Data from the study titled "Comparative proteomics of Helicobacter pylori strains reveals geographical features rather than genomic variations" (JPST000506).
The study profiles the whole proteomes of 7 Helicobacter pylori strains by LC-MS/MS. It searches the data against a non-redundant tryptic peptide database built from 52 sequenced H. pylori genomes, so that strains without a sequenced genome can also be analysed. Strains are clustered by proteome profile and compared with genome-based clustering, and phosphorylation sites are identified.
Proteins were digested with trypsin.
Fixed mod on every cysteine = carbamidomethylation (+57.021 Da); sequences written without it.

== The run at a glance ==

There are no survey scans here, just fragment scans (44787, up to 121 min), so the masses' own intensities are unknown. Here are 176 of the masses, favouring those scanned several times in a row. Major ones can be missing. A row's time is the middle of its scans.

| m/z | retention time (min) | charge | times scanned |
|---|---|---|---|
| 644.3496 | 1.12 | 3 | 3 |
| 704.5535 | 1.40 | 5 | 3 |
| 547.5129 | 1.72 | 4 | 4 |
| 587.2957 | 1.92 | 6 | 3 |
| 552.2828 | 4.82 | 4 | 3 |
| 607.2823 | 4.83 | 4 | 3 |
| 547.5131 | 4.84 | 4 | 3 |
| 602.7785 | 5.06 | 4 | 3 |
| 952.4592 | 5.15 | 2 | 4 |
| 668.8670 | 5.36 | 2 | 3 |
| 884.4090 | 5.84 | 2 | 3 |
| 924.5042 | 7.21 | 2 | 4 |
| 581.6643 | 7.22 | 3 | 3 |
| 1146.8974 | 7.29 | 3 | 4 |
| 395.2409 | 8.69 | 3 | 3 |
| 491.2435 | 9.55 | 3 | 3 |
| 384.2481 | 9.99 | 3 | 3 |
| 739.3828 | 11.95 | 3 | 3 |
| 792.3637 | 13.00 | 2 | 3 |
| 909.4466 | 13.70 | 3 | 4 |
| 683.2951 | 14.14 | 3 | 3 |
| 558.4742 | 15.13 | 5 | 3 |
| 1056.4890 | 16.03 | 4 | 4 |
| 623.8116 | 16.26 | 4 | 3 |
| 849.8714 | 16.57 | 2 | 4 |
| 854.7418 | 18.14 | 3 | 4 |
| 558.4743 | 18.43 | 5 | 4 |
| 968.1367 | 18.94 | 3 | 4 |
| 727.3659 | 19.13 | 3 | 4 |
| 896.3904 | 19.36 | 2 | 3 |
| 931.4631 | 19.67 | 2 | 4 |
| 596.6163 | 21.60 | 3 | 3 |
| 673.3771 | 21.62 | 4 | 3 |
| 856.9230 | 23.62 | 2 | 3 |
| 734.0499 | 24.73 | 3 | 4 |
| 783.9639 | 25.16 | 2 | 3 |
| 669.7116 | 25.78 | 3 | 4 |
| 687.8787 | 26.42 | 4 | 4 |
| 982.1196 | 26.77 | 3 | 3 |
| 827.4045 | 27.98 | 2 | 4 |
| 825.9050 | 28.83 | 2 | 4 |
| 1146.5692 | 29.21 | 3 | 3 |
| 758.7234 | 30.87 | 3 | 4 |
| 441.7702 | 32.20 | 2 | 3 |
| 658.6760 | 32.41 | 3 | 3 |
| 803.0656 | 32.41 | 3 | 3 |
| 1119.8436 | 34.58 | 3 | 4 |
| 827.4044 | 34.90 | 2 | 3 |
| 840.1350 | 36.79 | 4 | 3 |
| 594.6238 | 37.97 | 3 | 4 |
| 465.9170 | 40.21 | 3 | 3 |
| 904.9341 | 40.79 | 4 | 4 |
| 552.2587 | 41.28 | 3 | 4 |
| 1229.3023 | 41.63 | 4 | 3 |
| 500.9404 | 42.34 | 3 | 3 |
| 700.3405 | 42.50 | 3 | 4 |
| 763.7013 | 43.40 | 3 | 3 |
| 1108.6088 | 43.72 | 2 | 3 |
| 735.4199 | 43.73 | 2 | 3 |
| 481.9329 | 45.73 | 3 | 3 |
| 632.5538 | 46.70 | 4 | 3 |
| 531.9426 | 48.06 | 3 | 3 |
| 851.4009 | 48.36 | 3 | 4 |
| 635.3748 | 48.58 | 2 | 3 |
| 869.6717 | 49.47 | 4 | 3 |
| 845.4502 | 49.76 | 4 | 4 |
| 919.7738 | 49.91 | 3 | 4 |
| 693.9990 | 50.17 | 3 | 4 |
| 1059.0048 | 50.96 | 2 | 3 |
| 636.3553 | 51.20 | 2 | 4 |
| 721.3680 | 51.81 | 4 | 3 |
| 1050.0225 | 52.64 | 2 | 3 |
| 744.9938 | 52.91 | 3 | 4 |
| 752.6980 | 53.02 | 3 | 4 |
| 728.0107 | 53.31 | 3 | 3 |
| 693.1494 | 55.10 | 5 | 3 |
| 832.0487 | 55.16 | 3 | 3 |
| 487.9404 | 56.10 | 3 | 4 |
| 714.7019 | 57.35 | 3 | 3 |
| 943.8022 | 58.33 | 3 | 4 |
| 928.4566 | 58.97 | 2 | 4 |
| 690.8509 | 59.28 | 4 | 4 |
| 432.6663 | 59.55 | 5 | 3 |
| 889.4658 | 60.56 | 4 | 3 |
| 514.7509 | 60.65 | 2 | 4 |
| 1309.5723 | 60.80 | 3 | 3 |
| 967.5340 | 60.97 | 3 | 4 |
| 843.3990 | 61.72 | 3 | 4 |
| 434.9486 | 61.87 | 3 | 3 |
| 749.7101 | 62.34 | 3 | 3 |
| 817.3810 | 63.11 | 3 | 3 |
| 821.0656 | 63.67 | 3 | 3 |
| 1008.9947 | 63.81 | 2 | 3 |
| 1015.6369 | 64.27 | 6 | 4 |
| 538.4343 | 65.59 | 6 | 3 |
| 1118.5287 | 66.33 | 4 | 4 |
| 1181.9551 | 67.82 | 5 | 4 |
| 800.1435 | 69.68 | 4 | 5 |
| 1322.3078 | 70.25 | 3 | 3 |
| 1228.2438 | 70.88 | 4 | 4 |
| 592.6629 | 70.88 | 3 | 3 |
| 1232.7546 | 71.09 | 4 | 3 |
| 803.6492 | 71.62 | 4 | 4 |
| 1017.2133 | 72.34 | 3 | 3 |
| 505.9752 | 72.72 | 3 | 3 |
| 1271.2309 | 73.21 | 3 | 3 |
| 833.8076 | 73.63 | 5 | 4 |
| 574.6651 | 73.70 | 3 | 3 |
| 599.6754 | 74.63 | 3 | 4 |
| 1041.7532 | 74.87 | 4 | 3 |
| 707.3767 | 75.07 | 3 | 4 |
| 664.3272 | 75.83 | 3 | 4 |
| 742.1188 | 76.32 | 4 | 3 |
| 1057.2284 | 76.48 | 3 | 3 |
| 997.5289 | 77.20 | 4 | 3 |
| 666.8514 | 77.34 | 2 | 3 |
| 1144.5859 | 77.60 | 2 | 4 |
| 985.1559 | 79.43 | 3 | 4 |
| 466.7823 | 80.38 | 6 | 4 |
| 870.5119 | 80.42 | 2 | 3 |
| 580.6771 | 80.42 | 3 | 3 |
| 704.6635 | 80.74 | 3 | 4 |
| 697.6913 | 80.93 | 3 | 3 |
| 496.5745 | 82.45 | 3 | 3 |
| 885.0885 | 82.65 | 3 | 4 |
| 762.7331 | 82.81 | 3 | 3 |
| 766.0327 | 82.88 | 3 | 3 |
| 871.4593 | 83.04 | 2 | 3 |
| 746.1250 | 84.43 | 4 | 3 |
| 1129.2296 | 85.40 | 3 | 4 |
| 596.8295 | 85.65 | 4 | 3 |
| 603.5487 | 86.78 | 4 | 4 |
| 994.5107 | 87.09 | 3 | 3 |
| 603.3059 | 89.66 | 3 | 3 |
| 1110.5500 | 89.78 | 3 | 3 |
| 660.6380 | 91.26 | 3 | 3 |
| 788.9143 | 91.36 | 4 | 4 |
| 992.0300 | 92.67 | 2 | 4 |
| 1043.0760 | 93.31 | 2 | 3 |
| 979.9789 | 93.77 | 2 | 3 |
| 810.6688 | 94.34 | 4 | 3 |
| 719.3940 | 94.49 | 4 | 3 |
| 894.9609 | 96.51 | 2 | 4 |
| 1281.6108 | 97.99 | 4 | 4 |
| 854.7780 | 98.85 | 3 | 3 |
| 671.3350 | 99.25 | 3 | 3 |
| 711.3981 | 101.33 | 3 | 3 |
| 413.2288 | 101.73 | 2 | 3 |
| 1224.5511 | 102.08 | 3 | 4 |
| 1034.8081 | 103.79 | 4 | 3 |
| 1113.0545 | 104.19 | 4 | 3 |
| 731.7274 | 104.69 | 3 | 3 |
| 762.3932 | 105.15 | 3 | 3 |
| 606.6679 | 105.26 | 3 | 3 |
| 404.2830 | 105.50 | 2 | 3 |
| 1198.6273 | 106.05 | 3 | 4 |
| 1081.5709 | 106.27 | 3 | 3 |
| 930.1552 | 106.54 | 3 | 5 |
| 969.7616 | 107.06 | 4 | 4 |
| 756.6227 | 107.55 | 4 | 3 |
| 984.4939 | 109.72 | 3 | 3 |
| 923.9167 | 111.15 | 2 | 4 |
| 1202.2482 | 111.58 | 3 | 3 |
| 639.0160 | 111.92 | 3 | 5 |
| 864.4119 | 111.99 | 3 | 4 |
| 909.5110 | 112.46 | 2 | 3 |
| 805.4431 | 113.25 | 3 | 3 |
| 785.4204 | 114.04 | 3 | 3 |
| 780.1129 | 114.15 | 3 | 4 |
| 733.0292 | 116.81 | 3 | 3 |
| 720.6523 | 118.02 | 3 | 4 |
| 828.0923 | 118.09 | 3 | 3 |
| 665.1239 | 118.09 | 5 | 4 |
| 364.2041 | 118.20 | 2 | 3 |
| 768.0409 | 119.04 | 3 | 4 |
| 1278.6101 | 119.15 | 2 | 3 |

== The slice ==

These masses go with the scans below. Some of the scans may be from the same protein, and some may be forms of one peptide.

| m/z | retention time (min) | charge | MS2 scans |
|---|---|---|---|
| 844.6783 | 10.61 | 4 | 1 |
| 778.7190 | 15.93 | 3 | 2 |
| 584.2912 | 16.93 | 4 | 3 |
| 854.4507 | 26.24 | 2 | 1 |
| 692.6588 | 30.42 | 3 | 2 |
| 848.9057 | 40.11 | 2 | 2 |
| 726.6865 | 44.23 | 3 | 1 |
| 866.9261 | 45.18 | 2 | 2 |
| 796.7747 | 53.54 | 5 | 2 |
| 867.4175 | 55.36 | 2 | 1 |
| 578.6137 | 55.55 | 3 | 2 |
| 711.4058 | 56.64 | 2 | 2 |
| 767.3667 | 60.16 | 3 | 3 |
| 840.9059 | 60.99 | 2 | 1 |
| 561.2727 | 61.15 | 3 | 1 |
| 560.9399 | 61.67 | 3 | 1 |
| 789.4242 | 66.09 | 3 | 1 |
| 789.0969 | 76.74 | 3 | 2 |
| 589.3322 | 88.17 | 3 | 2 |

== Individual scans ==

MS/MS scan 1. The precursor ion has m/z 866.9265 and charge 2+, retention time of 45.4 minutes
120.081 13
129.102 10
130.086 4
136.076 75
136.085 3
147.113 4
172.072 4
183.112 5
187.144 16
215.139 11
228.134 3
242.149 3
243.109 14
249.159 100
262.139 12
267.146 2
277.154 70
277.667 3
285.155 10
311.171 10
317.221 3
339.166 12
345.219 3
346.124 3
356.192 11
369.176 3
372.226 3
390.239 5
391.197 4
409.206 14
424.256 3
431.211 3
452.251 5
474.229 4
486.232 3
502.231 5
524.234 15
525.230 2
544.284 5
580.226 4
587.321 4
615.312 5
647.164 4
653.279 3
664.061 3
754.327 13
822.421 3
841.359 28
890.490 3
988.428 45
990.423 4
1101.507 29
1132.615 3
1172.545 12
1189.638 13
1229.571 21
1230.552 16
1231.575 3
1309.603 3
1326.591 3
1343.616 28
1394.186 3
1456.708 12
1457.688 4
First choice: LYLNGAIFSTEDFDK - 99%
From: Endopeptidase IV (B0X69_07455, A0A4Y4WRM8)
Fragment matches:
* 147.113 = y1
* 262.139 = y2
* 409.206 = y3
* 524.234 = y4
* 653.279 = y5
* 754.327 = y6
* 841.359 = y7
* 988.428 = y8
* 1101.507 = y9
* 1172.545 = y10
* 1229.571 = y11
* 1343.616 = y12
* 1456.708 = y13
* 277.154 = b2
* 390.239 = b3
* 129.102 = y1-H2O
* 130.086 = y1-NH3
* 391.197 = y3-H2O
* 1326.591 = y12-NH3
* 372.226 = b3-H2O
* 544.284 = b5-NH3
* 615.312 = b6-NH3
* 249.159 = a2
* 172.072 = internal NG
* 228.134 = internal LN
* 242.149 = internal GAI
* 243.109 = internal NGA
* 285.155 = internal LNG
* 346.124 = internal TED
* 356.192 = internal LNGA
* 120.081 = imm. F
* 136.076 = imm. Y
Another precursor seems to contribute: TLESLGLEVDTTIVDK [z=2] - b2 215.139, b4 431.211, y8 890.490, y10 1132.615, y11 1189.638

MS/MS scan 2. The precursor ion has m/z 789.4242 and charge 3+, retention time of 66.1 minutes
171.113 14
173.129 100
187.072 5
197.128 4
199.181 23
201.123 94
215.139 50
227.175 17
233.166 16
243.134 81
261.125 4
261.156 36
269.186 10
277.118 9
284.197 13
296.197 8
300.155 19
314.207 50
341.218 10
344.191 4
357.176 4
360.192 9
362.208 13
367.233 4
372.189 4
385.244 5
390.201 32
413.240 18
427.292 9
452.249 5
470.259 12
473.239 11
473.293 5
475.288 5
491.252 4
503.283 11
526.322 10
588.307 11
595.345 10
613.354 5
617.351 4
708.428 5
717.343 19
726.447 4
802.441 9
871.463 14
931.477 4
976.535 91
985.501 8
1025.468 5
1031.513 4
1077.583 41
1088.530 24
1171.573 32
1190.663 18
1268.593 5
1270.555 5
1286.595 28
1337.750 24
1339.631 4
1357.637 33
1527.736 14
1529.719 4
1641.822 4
First choice: TVLLEGILGIAN[Deamidated]GENPRDLENK - 99%
From: Motility protein A (motA, P65410)
Fragment matches:
* 261.156 = y2
* 390.201 = y3
* 503.283 = y4
* 871.463 = y7
* 985.501 = y8
* 1171.573 = y10
* 1286.595 = y11
* 1357.637 = y12
* 1527.736 = y14
* 201.123 = b2
* 314.207 = b3
* 427.292 = b4
* 613.354 = b6
* 726.447 = b7
* 372.189 = y3-H2O
* 1268.593 = y11-H2O
* 1339.631 = y12-H2O
* 296.197 = b3-H2O
* 595.345 = b6-H2O
* 708.428 = b7-H2O
* 173.129 = a2
* 171.113 = internal GI
* 187.072 = internal EG
* 199.181 = internal LL-CO
* 215.139 = internal LE-CO
* 227.175 = internal LL
* 243.134 = internal LE
* 284.197 = internal GIL
* 300.155 = internal LEG
* 341.218 = internal GILG
* 357.176 = internal LEN
* 413.240 = internal LLEG

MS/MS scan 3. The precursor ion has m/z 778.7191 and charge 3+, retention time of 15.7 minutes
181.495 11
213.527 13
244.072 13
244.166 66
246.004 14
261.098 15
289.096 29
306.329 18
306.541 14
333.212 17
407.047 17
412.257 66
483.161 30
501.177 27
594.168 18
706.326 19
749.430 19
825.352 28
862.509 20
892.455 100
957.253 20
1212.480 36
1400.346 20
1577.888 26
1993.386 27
First choice: RMESSAYEEEFLLSHIPAPK - 90%
From: ATP-dependent Clp protease ATP-binding subunit ClpX (clpX, A0ABD6QWW0)
Fragment matches:
* 244.166 = y2
* 412.257 = y4
* 749.430 = y7
* 862.509 = y8
* 825.352 = b7
* 1212.480 = b10

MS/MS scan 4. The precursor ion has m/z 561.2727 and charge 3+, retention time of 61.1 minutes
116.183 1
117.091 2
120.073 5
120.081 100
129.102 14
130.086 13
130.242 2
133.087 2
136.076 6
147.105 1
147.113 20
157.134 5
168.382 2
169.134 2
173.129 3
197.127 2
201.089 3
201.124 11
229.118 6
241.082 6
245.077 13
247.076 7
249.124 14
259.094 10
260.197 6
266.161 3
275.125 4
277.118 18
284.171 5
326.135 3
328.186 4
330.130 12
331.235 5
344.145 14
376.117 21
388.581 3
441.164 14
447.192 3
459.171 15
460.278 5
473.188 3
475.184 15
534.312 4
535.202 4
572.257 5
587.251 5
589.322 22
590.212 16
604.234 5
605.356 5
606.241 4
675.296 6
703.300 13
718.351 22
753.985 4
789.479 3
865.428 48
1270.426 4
First choice: MDEVDLIFEEEAIK with an M+1 precursor - 99%
From: ATP-dependent Clp protease ATP-binding subunit ClpX (clpX, A0ABD6QWW0)
Fragment matches:
* 147.113 = y1
* 260.197 = y2
* 331.235 = y3
* 460.278 = y4
* 589.322 = y5
* 865.428 = y7
* 247.076 = b2
* 376.117 = b3
* 475.184 = b4
* 590.212 = b5
* 703.300 = b6
* 129.102 = y1-H2O
* 130.086 = y1-NH3
* 447.192 = a4
* 201.089 = internal EA
* 201.124 = internal EV-CO
* 229.118 = internal EV
* 241.082 = internal EE-H2O
* 245.077 = internal DE
* 249.124 = internal FE-CO
* 259.094 = internal EE
* 277.118 = internal FE
* 326.135 = internal DEV-H2O
* 328.186 = internal VDL
* 330.130 = internal EEA
* 344.145 = internal DEV
* 459.171 = internal DEVD
* 535.202 = internal FEEE
* 120.081 = imm. F

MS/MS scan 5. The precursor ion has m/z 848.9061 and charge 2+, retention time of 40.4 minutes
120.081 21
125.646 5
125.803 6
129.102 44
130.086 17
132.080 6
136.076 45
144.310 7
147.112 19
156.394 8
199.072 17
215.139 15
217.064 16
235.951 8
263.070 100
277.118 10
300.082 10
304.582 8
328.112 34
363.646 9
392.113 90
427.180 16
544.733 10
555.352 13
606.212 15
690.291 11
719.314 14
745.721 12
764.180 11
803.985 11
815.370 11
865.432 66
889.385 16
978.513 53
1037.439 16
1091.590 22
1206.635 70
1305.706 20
First choice: M[Oxidation]DEVDLIFEEEAIK - 99%
From: ATP-dependent Clp protease ATP-binding subunit ClpX (clpX, A0ABD6QWW0)
Fragment matches:
* 147.112 = y1
* 865.432 = y7
* 978.513 = y8
* 1091.590 = y9
* 1206.635 = y10
* 1305.706 = y11
* 263.070 = b2
* 392.113 = b3
* 606.212 = b5
* 129.102 = y1-H2O
* 130.086 = y1-NH3
* 199.072 = b2-CH4SO
* 328.112 = b3-CH4SO
* 427.180 = b4-CH4SO
* 277.118 = internal FE
* 120.081 = imm. F

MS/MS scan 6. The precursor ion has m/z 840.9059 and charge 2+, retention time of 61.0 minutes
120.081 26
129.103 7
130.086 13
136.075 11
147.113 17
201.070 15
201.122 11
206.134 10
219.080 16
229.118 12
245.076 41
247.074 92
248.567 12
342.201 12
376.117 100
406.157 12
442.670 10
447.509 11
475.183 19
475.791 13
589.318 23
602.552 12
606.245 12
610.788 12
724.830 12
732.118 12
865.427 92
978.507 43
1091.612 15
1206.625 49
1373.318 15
Against scan 5, this peptide measures about 16.00 Da lighter. Recurring here: that scan's y1, y7, y8 and y10. Moved by the same mass: scan 5's b2 to 247.074, b3 to 376.117.
First choice: MDEVDLIFEEEAIK - 99%
From: ATP-dependent Clp protease ATP-binding subunit ClpX (clpX, A0ABD6QWW0)
Fragment matches:
* 147.113 = y1
* 589.318 = y5
* 865.427 = y7
* 978.507 = y8
* 1206.625 = y10
* 247.074 = b2
* 376.117 = b3
* 475.183 = b4
* 129.103 = y1-H2O
* 130.086 = y1-NH3
* 219.080 = a2
* 201.122 = internal EV-CO
* 229.118 = internal EV
* 245.076 = internal DE
* 342.201 = internal DLI
* 406.157 = internal FEE
* 120.081 = imm. F

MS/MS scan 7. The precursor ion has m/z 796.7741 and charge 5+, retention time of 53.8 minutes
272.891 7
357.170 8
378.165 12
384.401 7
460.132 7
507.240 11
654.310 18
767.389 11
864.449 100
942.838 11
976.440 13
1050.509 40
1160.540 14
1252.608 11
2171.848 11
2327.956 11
First choice: HTEKPFENEYYNKEEEGIYVDITTGEPLFSSADK - 60%
From: Peptide methionine sulfoxide reductase MsrA/MsrB (msrAB, O25011), if the peptide is right
Fragment matches:
* 507.240 = y5
* 654.310 = y6
* 767.389 = y7
* 864.449 = y8
* 1050.509 = y10
* 1252.608 = y12
* 378.165 = internal YVD

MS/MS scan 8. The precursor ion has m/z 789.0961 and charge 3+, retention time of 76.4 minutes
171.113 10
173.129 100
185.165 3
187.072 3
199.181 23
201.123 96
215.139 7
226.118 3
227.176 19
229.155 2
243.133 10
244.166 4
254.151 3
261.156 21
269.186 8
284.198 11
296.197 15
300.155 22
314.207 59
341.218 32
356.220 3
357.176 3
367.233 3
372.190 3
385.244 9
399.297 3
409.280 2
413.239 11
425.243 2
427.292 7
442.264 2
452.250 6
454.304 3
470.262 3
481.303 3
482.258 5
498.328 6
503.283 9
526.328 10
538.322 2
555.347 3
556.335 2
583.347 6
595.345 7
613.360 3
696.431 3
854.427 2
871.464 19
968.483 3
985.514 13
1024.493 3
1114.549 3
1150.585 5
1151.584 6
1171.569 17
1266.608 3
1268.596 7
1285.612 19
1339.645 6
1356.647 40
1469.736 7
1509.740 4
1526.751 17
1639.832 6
Compared with scan 2, this peptide measures about 0.98 Da lighter. Shared peaks include scan 2's b3, b4, b6, y2, y4, y7, y8 and y10. Shifted by that mass: scan 2's y11 to 1285.612, y12 to 1356.647, y14 to 1526.751.
First choice: TVLLEGILGIANGENPRDLENK - 99%
From: Motility protein A (motA, P65410)
Fragment matches:
* 261.156 = y2
* 503.283 = y4
* 871.464 = y7
* 985.514 = y8
* 1114.549 = y9
* 1171.569 = y10
* 1285.612 = y11
* 1356.647 = y12
* 1469.736 = y13
* 1526.751 = y14
* 1639.832 = y15
* 201.123 = b2
* 314.207 = b3
* 427.292 = b4
* 556.335 = b5
* 613.360 = b6
* 372.190 = y3-H2O
* 968.483 = y8-NH3
* 1268.596 = y11-NH3
* 1509.740 = y14-NH3
* 296.197 = b3-H2O
* 409.280 = b4-H2O
* 538.322 = b5-H2O
* 595.345 = b6-H2O
* 173.129 = a2
* 399.297 = a4
* 171.113 = internal GI
* 187.072 = internal EG
* 199.181 = internal LL-CO
* 215.139 = internal LE-CO
* 227.176 = internal LL
* 243.133 = internal LE
* 284.198 = internal GIL
* 300.155 = internal LEG
* 341.218 = internal GILG
* 356.220 = internal LLE
* 357.176 = internal LEN
* 413.239 = internal LLEG

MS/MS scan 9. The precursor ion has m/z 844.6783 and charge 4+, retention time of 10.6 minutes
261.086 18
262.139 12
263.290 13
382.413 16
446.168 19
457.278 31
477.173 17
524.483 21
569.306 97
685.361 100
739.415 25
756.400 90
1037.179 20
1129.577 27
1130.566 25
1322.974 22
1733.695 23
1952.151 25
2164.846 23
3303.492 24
First choice: no confident match

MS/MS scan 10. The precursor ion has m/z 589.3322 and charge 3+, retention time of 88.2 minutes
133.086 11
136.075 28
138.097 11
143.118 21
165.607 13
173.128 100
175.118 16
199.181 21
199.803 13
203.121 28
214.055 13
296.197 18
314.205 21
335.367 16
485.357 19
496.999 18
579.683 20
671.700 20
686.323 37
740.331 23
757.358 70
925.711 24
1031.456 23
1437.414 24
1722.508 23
Compared with scan 8, the neutral mass is about 599.29 Da lighter. Shared peaks include scan 8's b3. Moved by the same mass: scan 8's y11 to 686.323 (y6 here), y12 to 757.358 (y7 here).
First choice: TVLLEGILGIANGENPR - 90%
From: Motility protein A (motA, P65410)
Fragment matches:
* 175.118 = y1
* 686.323 = y6
* 757.358 = y7
* 314.205 = b3
* 740.331 = y7-NH3
* 296.197 = b3-H2O
* 173.128 = a2

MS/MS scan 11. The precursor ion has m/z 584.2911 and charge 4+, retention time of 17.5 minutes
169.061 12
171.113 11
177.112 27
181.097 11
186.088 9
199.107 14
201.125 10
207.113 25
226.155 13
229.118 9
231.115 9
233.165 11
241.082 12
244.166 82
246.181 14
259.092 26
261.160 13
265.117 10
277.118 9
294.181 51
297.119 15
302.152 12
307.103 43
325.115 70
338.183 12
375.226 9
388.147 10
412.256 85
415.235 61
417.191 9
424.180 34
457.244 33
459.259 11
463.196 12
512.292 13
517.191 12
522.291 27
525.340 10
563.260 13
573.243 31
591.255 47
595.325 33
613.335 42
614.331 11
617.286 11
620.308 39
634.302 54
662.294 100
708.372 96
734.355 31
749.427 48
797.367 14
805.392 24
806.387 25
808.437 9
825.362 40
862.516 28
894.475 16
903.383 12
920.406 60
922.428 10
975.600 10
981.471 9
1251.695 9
The same neutral mass as scan 3, in a different charge state, but 2 min later. Shared peaks include that scan's b7, y2, y4, y7 and y8.
First choice: RMESSAYEEEFLLSHIPAPK - 99%
From: ATP-dependent Clp protease ATP-binding subunit ClpX (clpX, A0ABD6QWW0)
Fragment matches:
* 244.166 = y2
* 412.256 = y4
* 525.340 = y5
* 749.427 = y7
* 862.516 = y8
* 975.600 = y9
* 417.191 = b3
* 591.255 = b5
* 662.294 = b6
* 825.362 = b7
* 226.155 = y2-H2O
* 573.243 = b5-H2O
* 563.260 = a5
* 634.302 = a6
* 797.367 = a7
* 338.183 = internal LSH

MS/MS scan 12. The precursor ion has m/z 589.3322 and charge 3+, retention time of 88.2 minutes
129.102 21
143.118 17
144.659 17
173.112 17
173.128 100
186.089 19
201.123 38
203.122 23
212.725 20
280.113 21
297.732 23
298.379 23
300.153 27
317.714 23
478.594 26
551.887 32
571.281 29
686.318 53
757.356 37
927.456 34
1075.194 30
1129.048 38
Against scan 8, this peptide measures about 599.29 Da lighter. The peaks in common include scan 8's b2. Moved by the same mass: that scan's y11 to 686.318 (y6 here), y12 to 757.356 (y7 here), y14 to 927.456 (y9 here).
First choice: TVLLEGILGIANGENPR - 90%
From: Motility protein A (motA, P65410)
Fragment matches:
* 686.318 = y6
* 757.356 = y7
* 927.456 = y9
* 201.123 = b2
* 173.128 = a2
* 300.153 = internal LEG

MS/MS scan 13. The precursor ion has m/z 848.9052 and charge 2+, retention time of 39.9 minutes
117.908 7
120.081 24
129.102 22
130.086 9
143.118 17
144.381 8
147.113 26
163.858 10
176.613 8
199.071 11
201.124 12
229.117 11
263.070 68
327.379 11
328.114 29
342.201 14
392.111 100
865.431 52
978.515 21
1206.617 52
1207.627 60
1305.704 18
The same precursor as scan 5. Recurring here: scan 5's b2, b3, y1, y7, y8, y10 and y11.
First choice: M[Oxidation]DEVDLIFEEEAIK - 90%
From: ATP-dependent Clp protease ATP-binding subunit ClpX (clpX, A0ABD6QWW0)
Fragment matches:
* 147.113 = y1
* 865.431 = y7
* 978.515 = y8
* 1206.617 = y10
* 1305.704 = y11
* 263.070 = b2
* 392.111 = b3
* 129.102 = y1-H2O
* 130.086 = y1-NH3
* 199.071 = b2-CH4SO
* 328.114 = b3-CH4SO
* 201.124 = internal EV-CO
* 229.117 = internal EV
* 342.201 = internal DLI
* 120.081 = imm. F
* 1207.627 = y10 iso1

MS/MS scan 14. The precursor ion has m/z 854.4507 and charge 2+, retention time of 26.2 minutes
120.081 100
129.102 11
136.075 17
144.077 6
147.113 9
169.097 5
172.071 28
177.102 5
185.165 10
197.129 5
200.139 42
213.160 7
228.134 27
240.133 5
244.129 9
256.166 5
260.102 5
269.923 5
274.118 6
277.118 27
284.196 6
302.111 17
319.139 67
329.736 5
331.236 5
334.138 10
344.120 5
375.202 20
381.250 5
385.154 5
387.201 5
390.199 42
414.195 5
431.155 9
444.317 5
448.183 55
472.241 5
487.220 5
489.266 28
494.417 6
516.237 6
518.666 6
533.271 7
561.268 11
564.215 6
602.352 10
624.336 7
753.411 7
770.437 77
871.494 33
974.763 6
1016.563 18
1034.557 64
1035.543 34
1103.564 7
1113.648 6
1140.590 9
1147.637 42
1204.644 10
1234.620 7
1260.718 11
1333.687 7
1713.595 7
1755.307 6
First choice: NGFEIIYTPALVNEK - 99%
From: Serine--tRNA ligase (serS, P56458)
Fragment matches:
* 147.113 = y1
* 390.199 = y3
* 489.266 = y4
* 602.352 = y5
* 770.437 = y7
* 871.494 = y8
* 1034.557 = y9
* 1147.637 = y10
* 1260.718 = y11
* 172.071 = b2
* 319.139 = b3
* 448.183 = b4
* 561.268 = b5
* 129.102 = y1-H2O
* 472.241 = y4-NH3
* 753.411 = y7-NH3
* 302.111 = b3-NH3
* 431.155 = b4-NH3
* 144.077 = a2
* 533.271 = a5
* 169.097 = internal PA
* 185.165 = internal LV-CO
* 213.160 = internal LV
* 277.118 = internal FE
* 284.196 = internal ALV
* 334.138 = internal GFE
* 381.250 = internal PALV
* 624.336 = internal PALVNE
* 120.081 = imm. F
* 136.075 = imm. Y

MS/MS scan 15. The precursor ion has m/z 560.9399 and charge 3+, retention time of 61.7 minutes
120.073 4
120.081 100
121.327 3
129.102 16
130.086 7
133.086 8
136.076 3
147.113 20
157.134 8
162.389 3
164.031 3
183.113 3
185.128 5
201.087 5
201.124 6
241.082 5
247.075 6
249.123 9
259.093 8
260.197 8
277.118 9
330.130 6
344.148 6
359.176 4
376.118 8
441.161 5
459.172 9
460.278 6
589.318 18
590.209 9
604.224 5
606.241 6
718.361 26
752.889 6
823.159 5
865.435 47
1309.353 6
The same neutral mass as scan 6, at another charge. Recurring here: scan 6's b2, b3, y1, y5 and y7.
First choice: MDEVDLIFEEEAIK - 99%
From: ATP-dependent Clp protease ATP-binding subunit ClpX (clpX, A0ABD6QWW0)
Fragment matches:
* 147.113 = y1
* 260.197 = y2
* 460.278 = y4
* 589.318 = y5
* 718.361 = y6
* 865.435 = y7
* 247.075 = b2
* 376.118 = b3
* 590.209 = b5
* 129.102 = y1-H2O
* 130.086 = y1-NH3
* 157.134 = internal AI-CO
* 185.128 = internal AI
* 201.087 = internal EA
* 241.082 = internal EE-H2O
* 249.123 = internal FE-CO
* 259.093 = internal EE
* 277.118 = internal FE
* 330.130 = internal EEA
* 344.148 = internal DEV
* 459.172 = internal DEVD
* 120.081 = imm. F

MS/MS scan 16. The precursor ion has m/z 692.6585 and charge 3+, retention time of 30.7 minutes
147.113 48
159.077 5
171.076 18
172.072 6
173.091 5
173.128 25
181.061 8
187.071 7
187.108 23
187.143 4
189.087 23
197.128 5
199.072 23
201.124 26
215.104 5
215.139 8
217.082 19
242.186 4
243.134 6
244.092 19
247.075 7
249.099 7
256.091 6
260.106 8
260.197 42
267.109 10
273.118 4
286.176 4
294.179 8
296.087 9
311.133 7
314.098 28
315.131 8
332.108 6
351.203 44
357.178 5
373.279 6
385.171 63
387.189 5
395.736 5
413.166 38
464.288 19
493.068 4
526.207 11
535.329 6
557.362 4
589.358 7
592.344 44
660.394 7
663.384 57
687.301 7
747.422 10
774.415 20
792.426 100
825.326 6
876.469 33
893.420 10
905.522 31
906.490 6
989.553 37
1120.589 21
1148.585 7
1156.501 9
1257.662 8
First choice: ESDVMQEHMLESASEILK - 99%
From: Serine--tRNA ligase (serS, P56458)
Fragment matches:
* 147.113 = y1
* 260.197 = y2
* 373.279 = y3
* 187.143 = y3++
* 589.358 = y5
* 660.394 = y6
* 747.422 = y7
* 876.469 = y8
* 989.553 = y9
* 1120.589 = y10
* 1257.662 = y11
* 217.082 = b2
* 332.108 = b3
* 242.186 = y2-H2O
* 286.176 = y5-H2O++
* 199.072 = b2-H2O
* 314.098 = b3-H2O
* 413.166 = b4-H2O
* 189.087 = a2
* 526.207 = internal MQEH

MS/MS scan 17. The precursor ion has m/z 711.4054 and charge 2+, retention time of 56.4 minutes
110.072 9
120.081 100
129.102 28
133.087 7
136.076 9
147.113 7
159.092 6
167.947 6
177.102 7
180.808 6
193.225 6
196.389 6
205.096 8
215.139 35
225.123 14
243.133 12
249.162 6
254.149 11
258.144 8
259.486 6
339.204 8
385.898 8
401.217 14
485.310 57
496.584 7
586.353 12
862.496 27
First choice: ELGFLYLTPIQK - 90%
From: DNA polymerase III subunit delta (BB406_04675, A0AAE5U7C6)
Fragment matches:
* 147.113 = y1
* 485.310 = y4
* 586.353 = y5
* 862.496 = y7
* 243.133 = b2
* 129.102 = y1-H2O
* 258.144 = y2-NH3
* 225.123 = b2-H2O
* 215.139 = a2
* 177.102 = internal GF-CO
* 205.096 = internal GF
* 339.204 = internal PIQ
* 120.081 = imm. F
* 136.076 = imm. Y

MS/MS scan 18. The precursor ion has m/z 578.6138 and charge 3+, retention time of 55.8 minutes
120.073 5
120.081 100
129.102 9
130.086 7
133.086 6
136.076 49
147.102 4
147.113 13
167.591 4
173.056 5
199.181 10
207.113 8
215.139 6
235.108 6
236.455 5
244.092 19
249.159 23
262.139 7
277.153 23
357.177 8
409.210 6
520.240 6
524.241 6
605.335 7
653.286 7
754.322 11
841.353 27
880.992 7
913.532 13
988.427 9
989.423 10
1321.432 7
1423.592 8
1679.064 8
Relative to scan 1, the neutral mass is about 0.98 Da heavier. Shared peaks include that scan's y1, y2, y3, y4, y5, y6, y7 and y8.
First choice: LYLN[Deamidated]GAIFSTEDFDK - 90%
From: Endopeptidase IV (B0X69_07455, A0A4Y4WRM8)
Fragment matches:
* 147.113 = y1
* 262.139 = y2
* 409.210 = y3
* 524.241 = y4
* 653.286 = y5
* 754.322 = y6
* 841.353 = y7
* 988.427 = y8
* 277.153 = b2
* 129.102 = y1-H2O
* 130.086 = y1-NH3
* 249.159 = a2
* 173.056 = internal N[Deamidated]G
* 207.113 = internal FS-CO
* 235.108 = internal FS
* 244.092 = internal N[Deamidated]GA
* 357.177 = internal LN[Deamidated]GA
* 120.081 = imm. F
* 136.076 = imm. Y
* 989.423 = y8 iso1

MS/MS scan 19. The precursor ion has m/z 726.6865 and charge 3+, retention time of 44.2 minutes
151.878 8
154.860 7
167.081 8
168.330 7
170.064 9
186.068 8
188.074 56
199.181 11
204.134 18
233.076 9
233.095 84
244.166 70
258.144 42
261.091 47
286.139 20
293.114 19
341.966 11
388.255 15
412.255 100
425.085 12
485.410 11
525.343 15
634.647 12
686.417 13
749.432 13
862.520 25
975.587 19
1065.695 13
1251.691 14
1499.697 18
Compared with scan 11, the neutral mass is about 156.10 Da lighter. Recurring here: that scan's y2, y4, y5, y7, y8 and y9. Shifted by that mass: that scan's b3 to 261.091 (b2 here).
First choice: MESSAYEEEFLLSHIPAPK - 90%
From: ATP-dependent Clp protease ATP-binding subunit ClpX (clpX, A0ABD6QWW0)
Fragment matches:
* 244.166 = y2
* 412.255 = y4
* 525.343 = y5
* 749.432 = y7
* 862.520 = y8
* 975.587 = y9
* 1251.691 = y11
* 261.091 = b2
* 233.095 = a2
* 293.114 = internal YE

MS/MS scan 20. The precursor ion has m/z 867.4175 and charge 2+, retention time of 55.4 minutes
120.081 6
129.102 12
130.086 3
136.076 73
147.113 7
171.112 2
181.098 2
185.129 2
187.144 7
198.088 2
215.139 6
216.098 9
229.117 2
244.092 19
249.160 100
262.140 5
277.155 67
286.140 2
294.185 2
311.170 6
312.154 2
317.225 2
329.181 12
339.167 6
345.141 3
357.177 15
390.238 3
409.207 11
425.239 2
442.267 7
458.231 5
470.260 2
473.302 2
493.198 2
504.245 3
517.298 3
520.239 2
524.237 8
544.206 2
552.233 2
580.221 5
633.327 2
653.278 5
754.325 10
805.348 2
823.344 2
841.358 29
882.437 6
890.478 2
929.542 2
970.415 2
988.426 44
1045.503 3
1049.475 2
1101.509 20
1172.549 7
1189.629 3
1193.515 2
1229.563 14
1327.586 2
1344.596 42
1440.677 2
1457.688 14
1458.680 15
Same neutral mass as scan 18, in a different charge state and at about the same time. The peaks in common include scan 18's y1, y2, y3, y4, y5, y6, y7 and y8.
First choice: LYLN[Deamidated]GAIFSTEDFDK - 99%
From: Endopeptidase IV (B0X69_07455, A0A4Y4WRM8)
Fragment matches:
* 147.113 = y1
* 262.140 = y2
* 409.207 = y3
* 524.237 = y4
* 653.278 = y5
* 754.325 = y6
* 841.358 = y7
* 988.426 = y8
* 1101.509 = y9
* 1172.549 = y10
* 1229.563 = y11
* 1344.596 = y12
* 1457.688 = y13
* 277.155 = b2
* 390.238 = b3
* 633.327 = b6
* 129.102 = y1-H2O
* 130.086 = y1-NH3
* 823.344 = y7-H2O
* 970.415 = y8-H2O
* 249.160 = a2
* 185.129 = internal AI
* 229.117 = internal LN[Deamidated]
* 244.092 = internal N[Deamidated]GA
* 286.140 = internal LN[Deamidated]G
* 357.177 = internal LN[Deamidated]GA
* 120.081 = imm. F
* 136.076 = imm. Y
* 1458.680 = y13 iso1

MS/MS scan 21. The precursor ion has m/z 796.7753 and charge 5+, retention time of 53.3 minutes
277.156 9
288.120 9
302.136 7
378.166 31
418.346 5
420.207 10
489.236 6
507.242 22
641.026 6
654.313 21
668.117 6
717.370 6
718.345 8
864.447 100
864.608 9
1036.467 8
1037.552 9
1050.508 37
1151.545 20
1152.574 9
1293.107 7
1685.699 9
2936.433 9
First choice: HTEKPFENEYYNKEEEGIYVDITTGEPLFSSADK - 60%
From: Peptide methionine sulfoxide reductase MsrA/MsrB (msrAB, O25011), if the peptide is right
Fragment matches:
* 420.207 = y4
* 507.242 = y5
* 654.313 = y6
* 864.447 = y8
* 1050.508 = y10
* 1151.545 = y11
* 489.236 = y5-H2O
* 277.156 = internal IY
* 288.120 = internal TGE
* 378.166 = internal YVD

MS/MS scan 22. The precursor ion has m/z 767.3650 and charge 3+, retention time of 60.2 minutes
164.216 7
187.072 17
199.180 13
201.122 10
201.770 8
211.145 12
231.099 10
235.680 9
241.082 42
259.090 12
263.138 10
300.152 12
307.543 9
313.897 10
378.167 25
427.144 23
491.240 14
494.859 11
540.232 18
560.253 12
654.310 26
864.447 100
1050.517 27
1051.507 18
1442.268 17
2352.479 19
First choice: EEEGIYVDITTGEPLFSSADK - 60%
From: Peptide methionine sulfoxide reductase MsrA/MsrB (msrAB, O25011), if the peptide is right
Fragment matches:
* 654.310 = y6
* 864.447 = y8
* 1050.517 = y10
* 259.090 = b2
* 241.082 = b2-H2O
* 427.144 = b4-H2O
* 540.232 = b5-H2O
* 231.099 = a2
* 187.072 = internal EG
* 211.145 = internal PL
* 263.138 = internal YV
* 378.167 = internal YVD

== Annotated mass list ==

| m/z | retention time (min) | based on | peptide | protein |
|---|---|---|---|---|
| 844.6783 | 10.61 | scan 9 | unknown | - |
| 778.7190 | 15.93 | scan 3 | RMESSAYEEEFLLSHIPAPK | clpX |
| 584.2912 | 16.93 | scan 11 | RMESSAYEEEFLLSHIPAPK | clpX |
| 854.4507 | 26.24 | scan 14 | NGFEIIYTPALVNEK | serS |
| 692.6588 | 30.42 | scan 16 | ESDVMQEHMLESASEILK | serS |
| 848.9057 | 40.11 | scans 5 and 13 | M[Oxidation]DEVDLIFEEEAIK | clpX |
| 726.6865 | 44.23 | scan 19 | MESSAYEEEFLLSHIPAPK | clpX |
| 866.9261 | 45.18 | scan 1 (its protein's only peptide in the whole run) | LYLNGAIFSTEDFDK | Endopeptidase IV (A0A4Y4WRM8) (rests on one peptide) |
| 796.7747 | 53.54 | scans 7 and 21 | HTEKPFENEYYNKEEEGIYVDITTGEPLFSSADK (uncertain) | msrAB, if the peptide is right |
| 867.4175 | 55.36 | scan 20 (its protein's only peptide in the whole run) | LYLN[Deamidated]GAIFSTEDFDK | Endopeptidase IV (A0A4Y4WRM8) (rests on one peptide) |
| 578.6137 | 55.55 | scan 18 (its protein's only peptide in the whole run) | LYLN[Deamidated]GAIFSTEDFDK | Endopeptidase IV (A0A4Y4WRM8) (rests on one peptide) |
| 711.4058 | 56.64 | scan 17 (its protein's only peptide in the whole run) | ELGFLYLTPIQK | DNA polymerase III subunit delta (A0AAE5U7C6) (rests on one peptide) |
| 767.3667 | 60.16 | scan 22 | EEEGIYVDITTGEPLFSSADK (uncertain) | msrAB, if the peptide is right |
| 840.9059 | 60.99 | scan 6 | MDEVDLIFEEEAIK | clpX |
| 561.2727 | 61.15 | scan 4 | MDEVDLIFEEEAIK with an M+1 precursor | clpX |
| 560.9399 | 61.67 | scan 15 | MDEVDLIFEEEAIK | clpX |
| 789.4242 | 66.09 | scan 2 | TVLLEGILGIAN[Deamidated]GENPRDLENK | motA |
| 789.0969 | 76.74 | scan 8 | TVLLEGILGIANGENPRDLENK | motA |
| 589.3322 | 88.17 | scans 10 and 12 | TVLLEGILGIANGENPR | motA |

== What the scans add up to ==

- Scans 2, 8, 10 and 12: 2 peptides of Motility protein A (motA, P65410). These scans cover residues 219-240 of its 257 residues.
- Scans 3, 4, 5, 6, 11, 13, 15 and 19: 3 peptides of ATP-dependent Clp protease ATP-binding subunit ClpX (clpX, A0ABD6QWW0). These scans cover residues 70-89 and 375-388 of its 452 residues.
- Scans 14 and 16: 2 peptides of Serine--tRNA ligase (serS, P56458). These scans cover residues 189-203 and 294-311 of its 415 residues.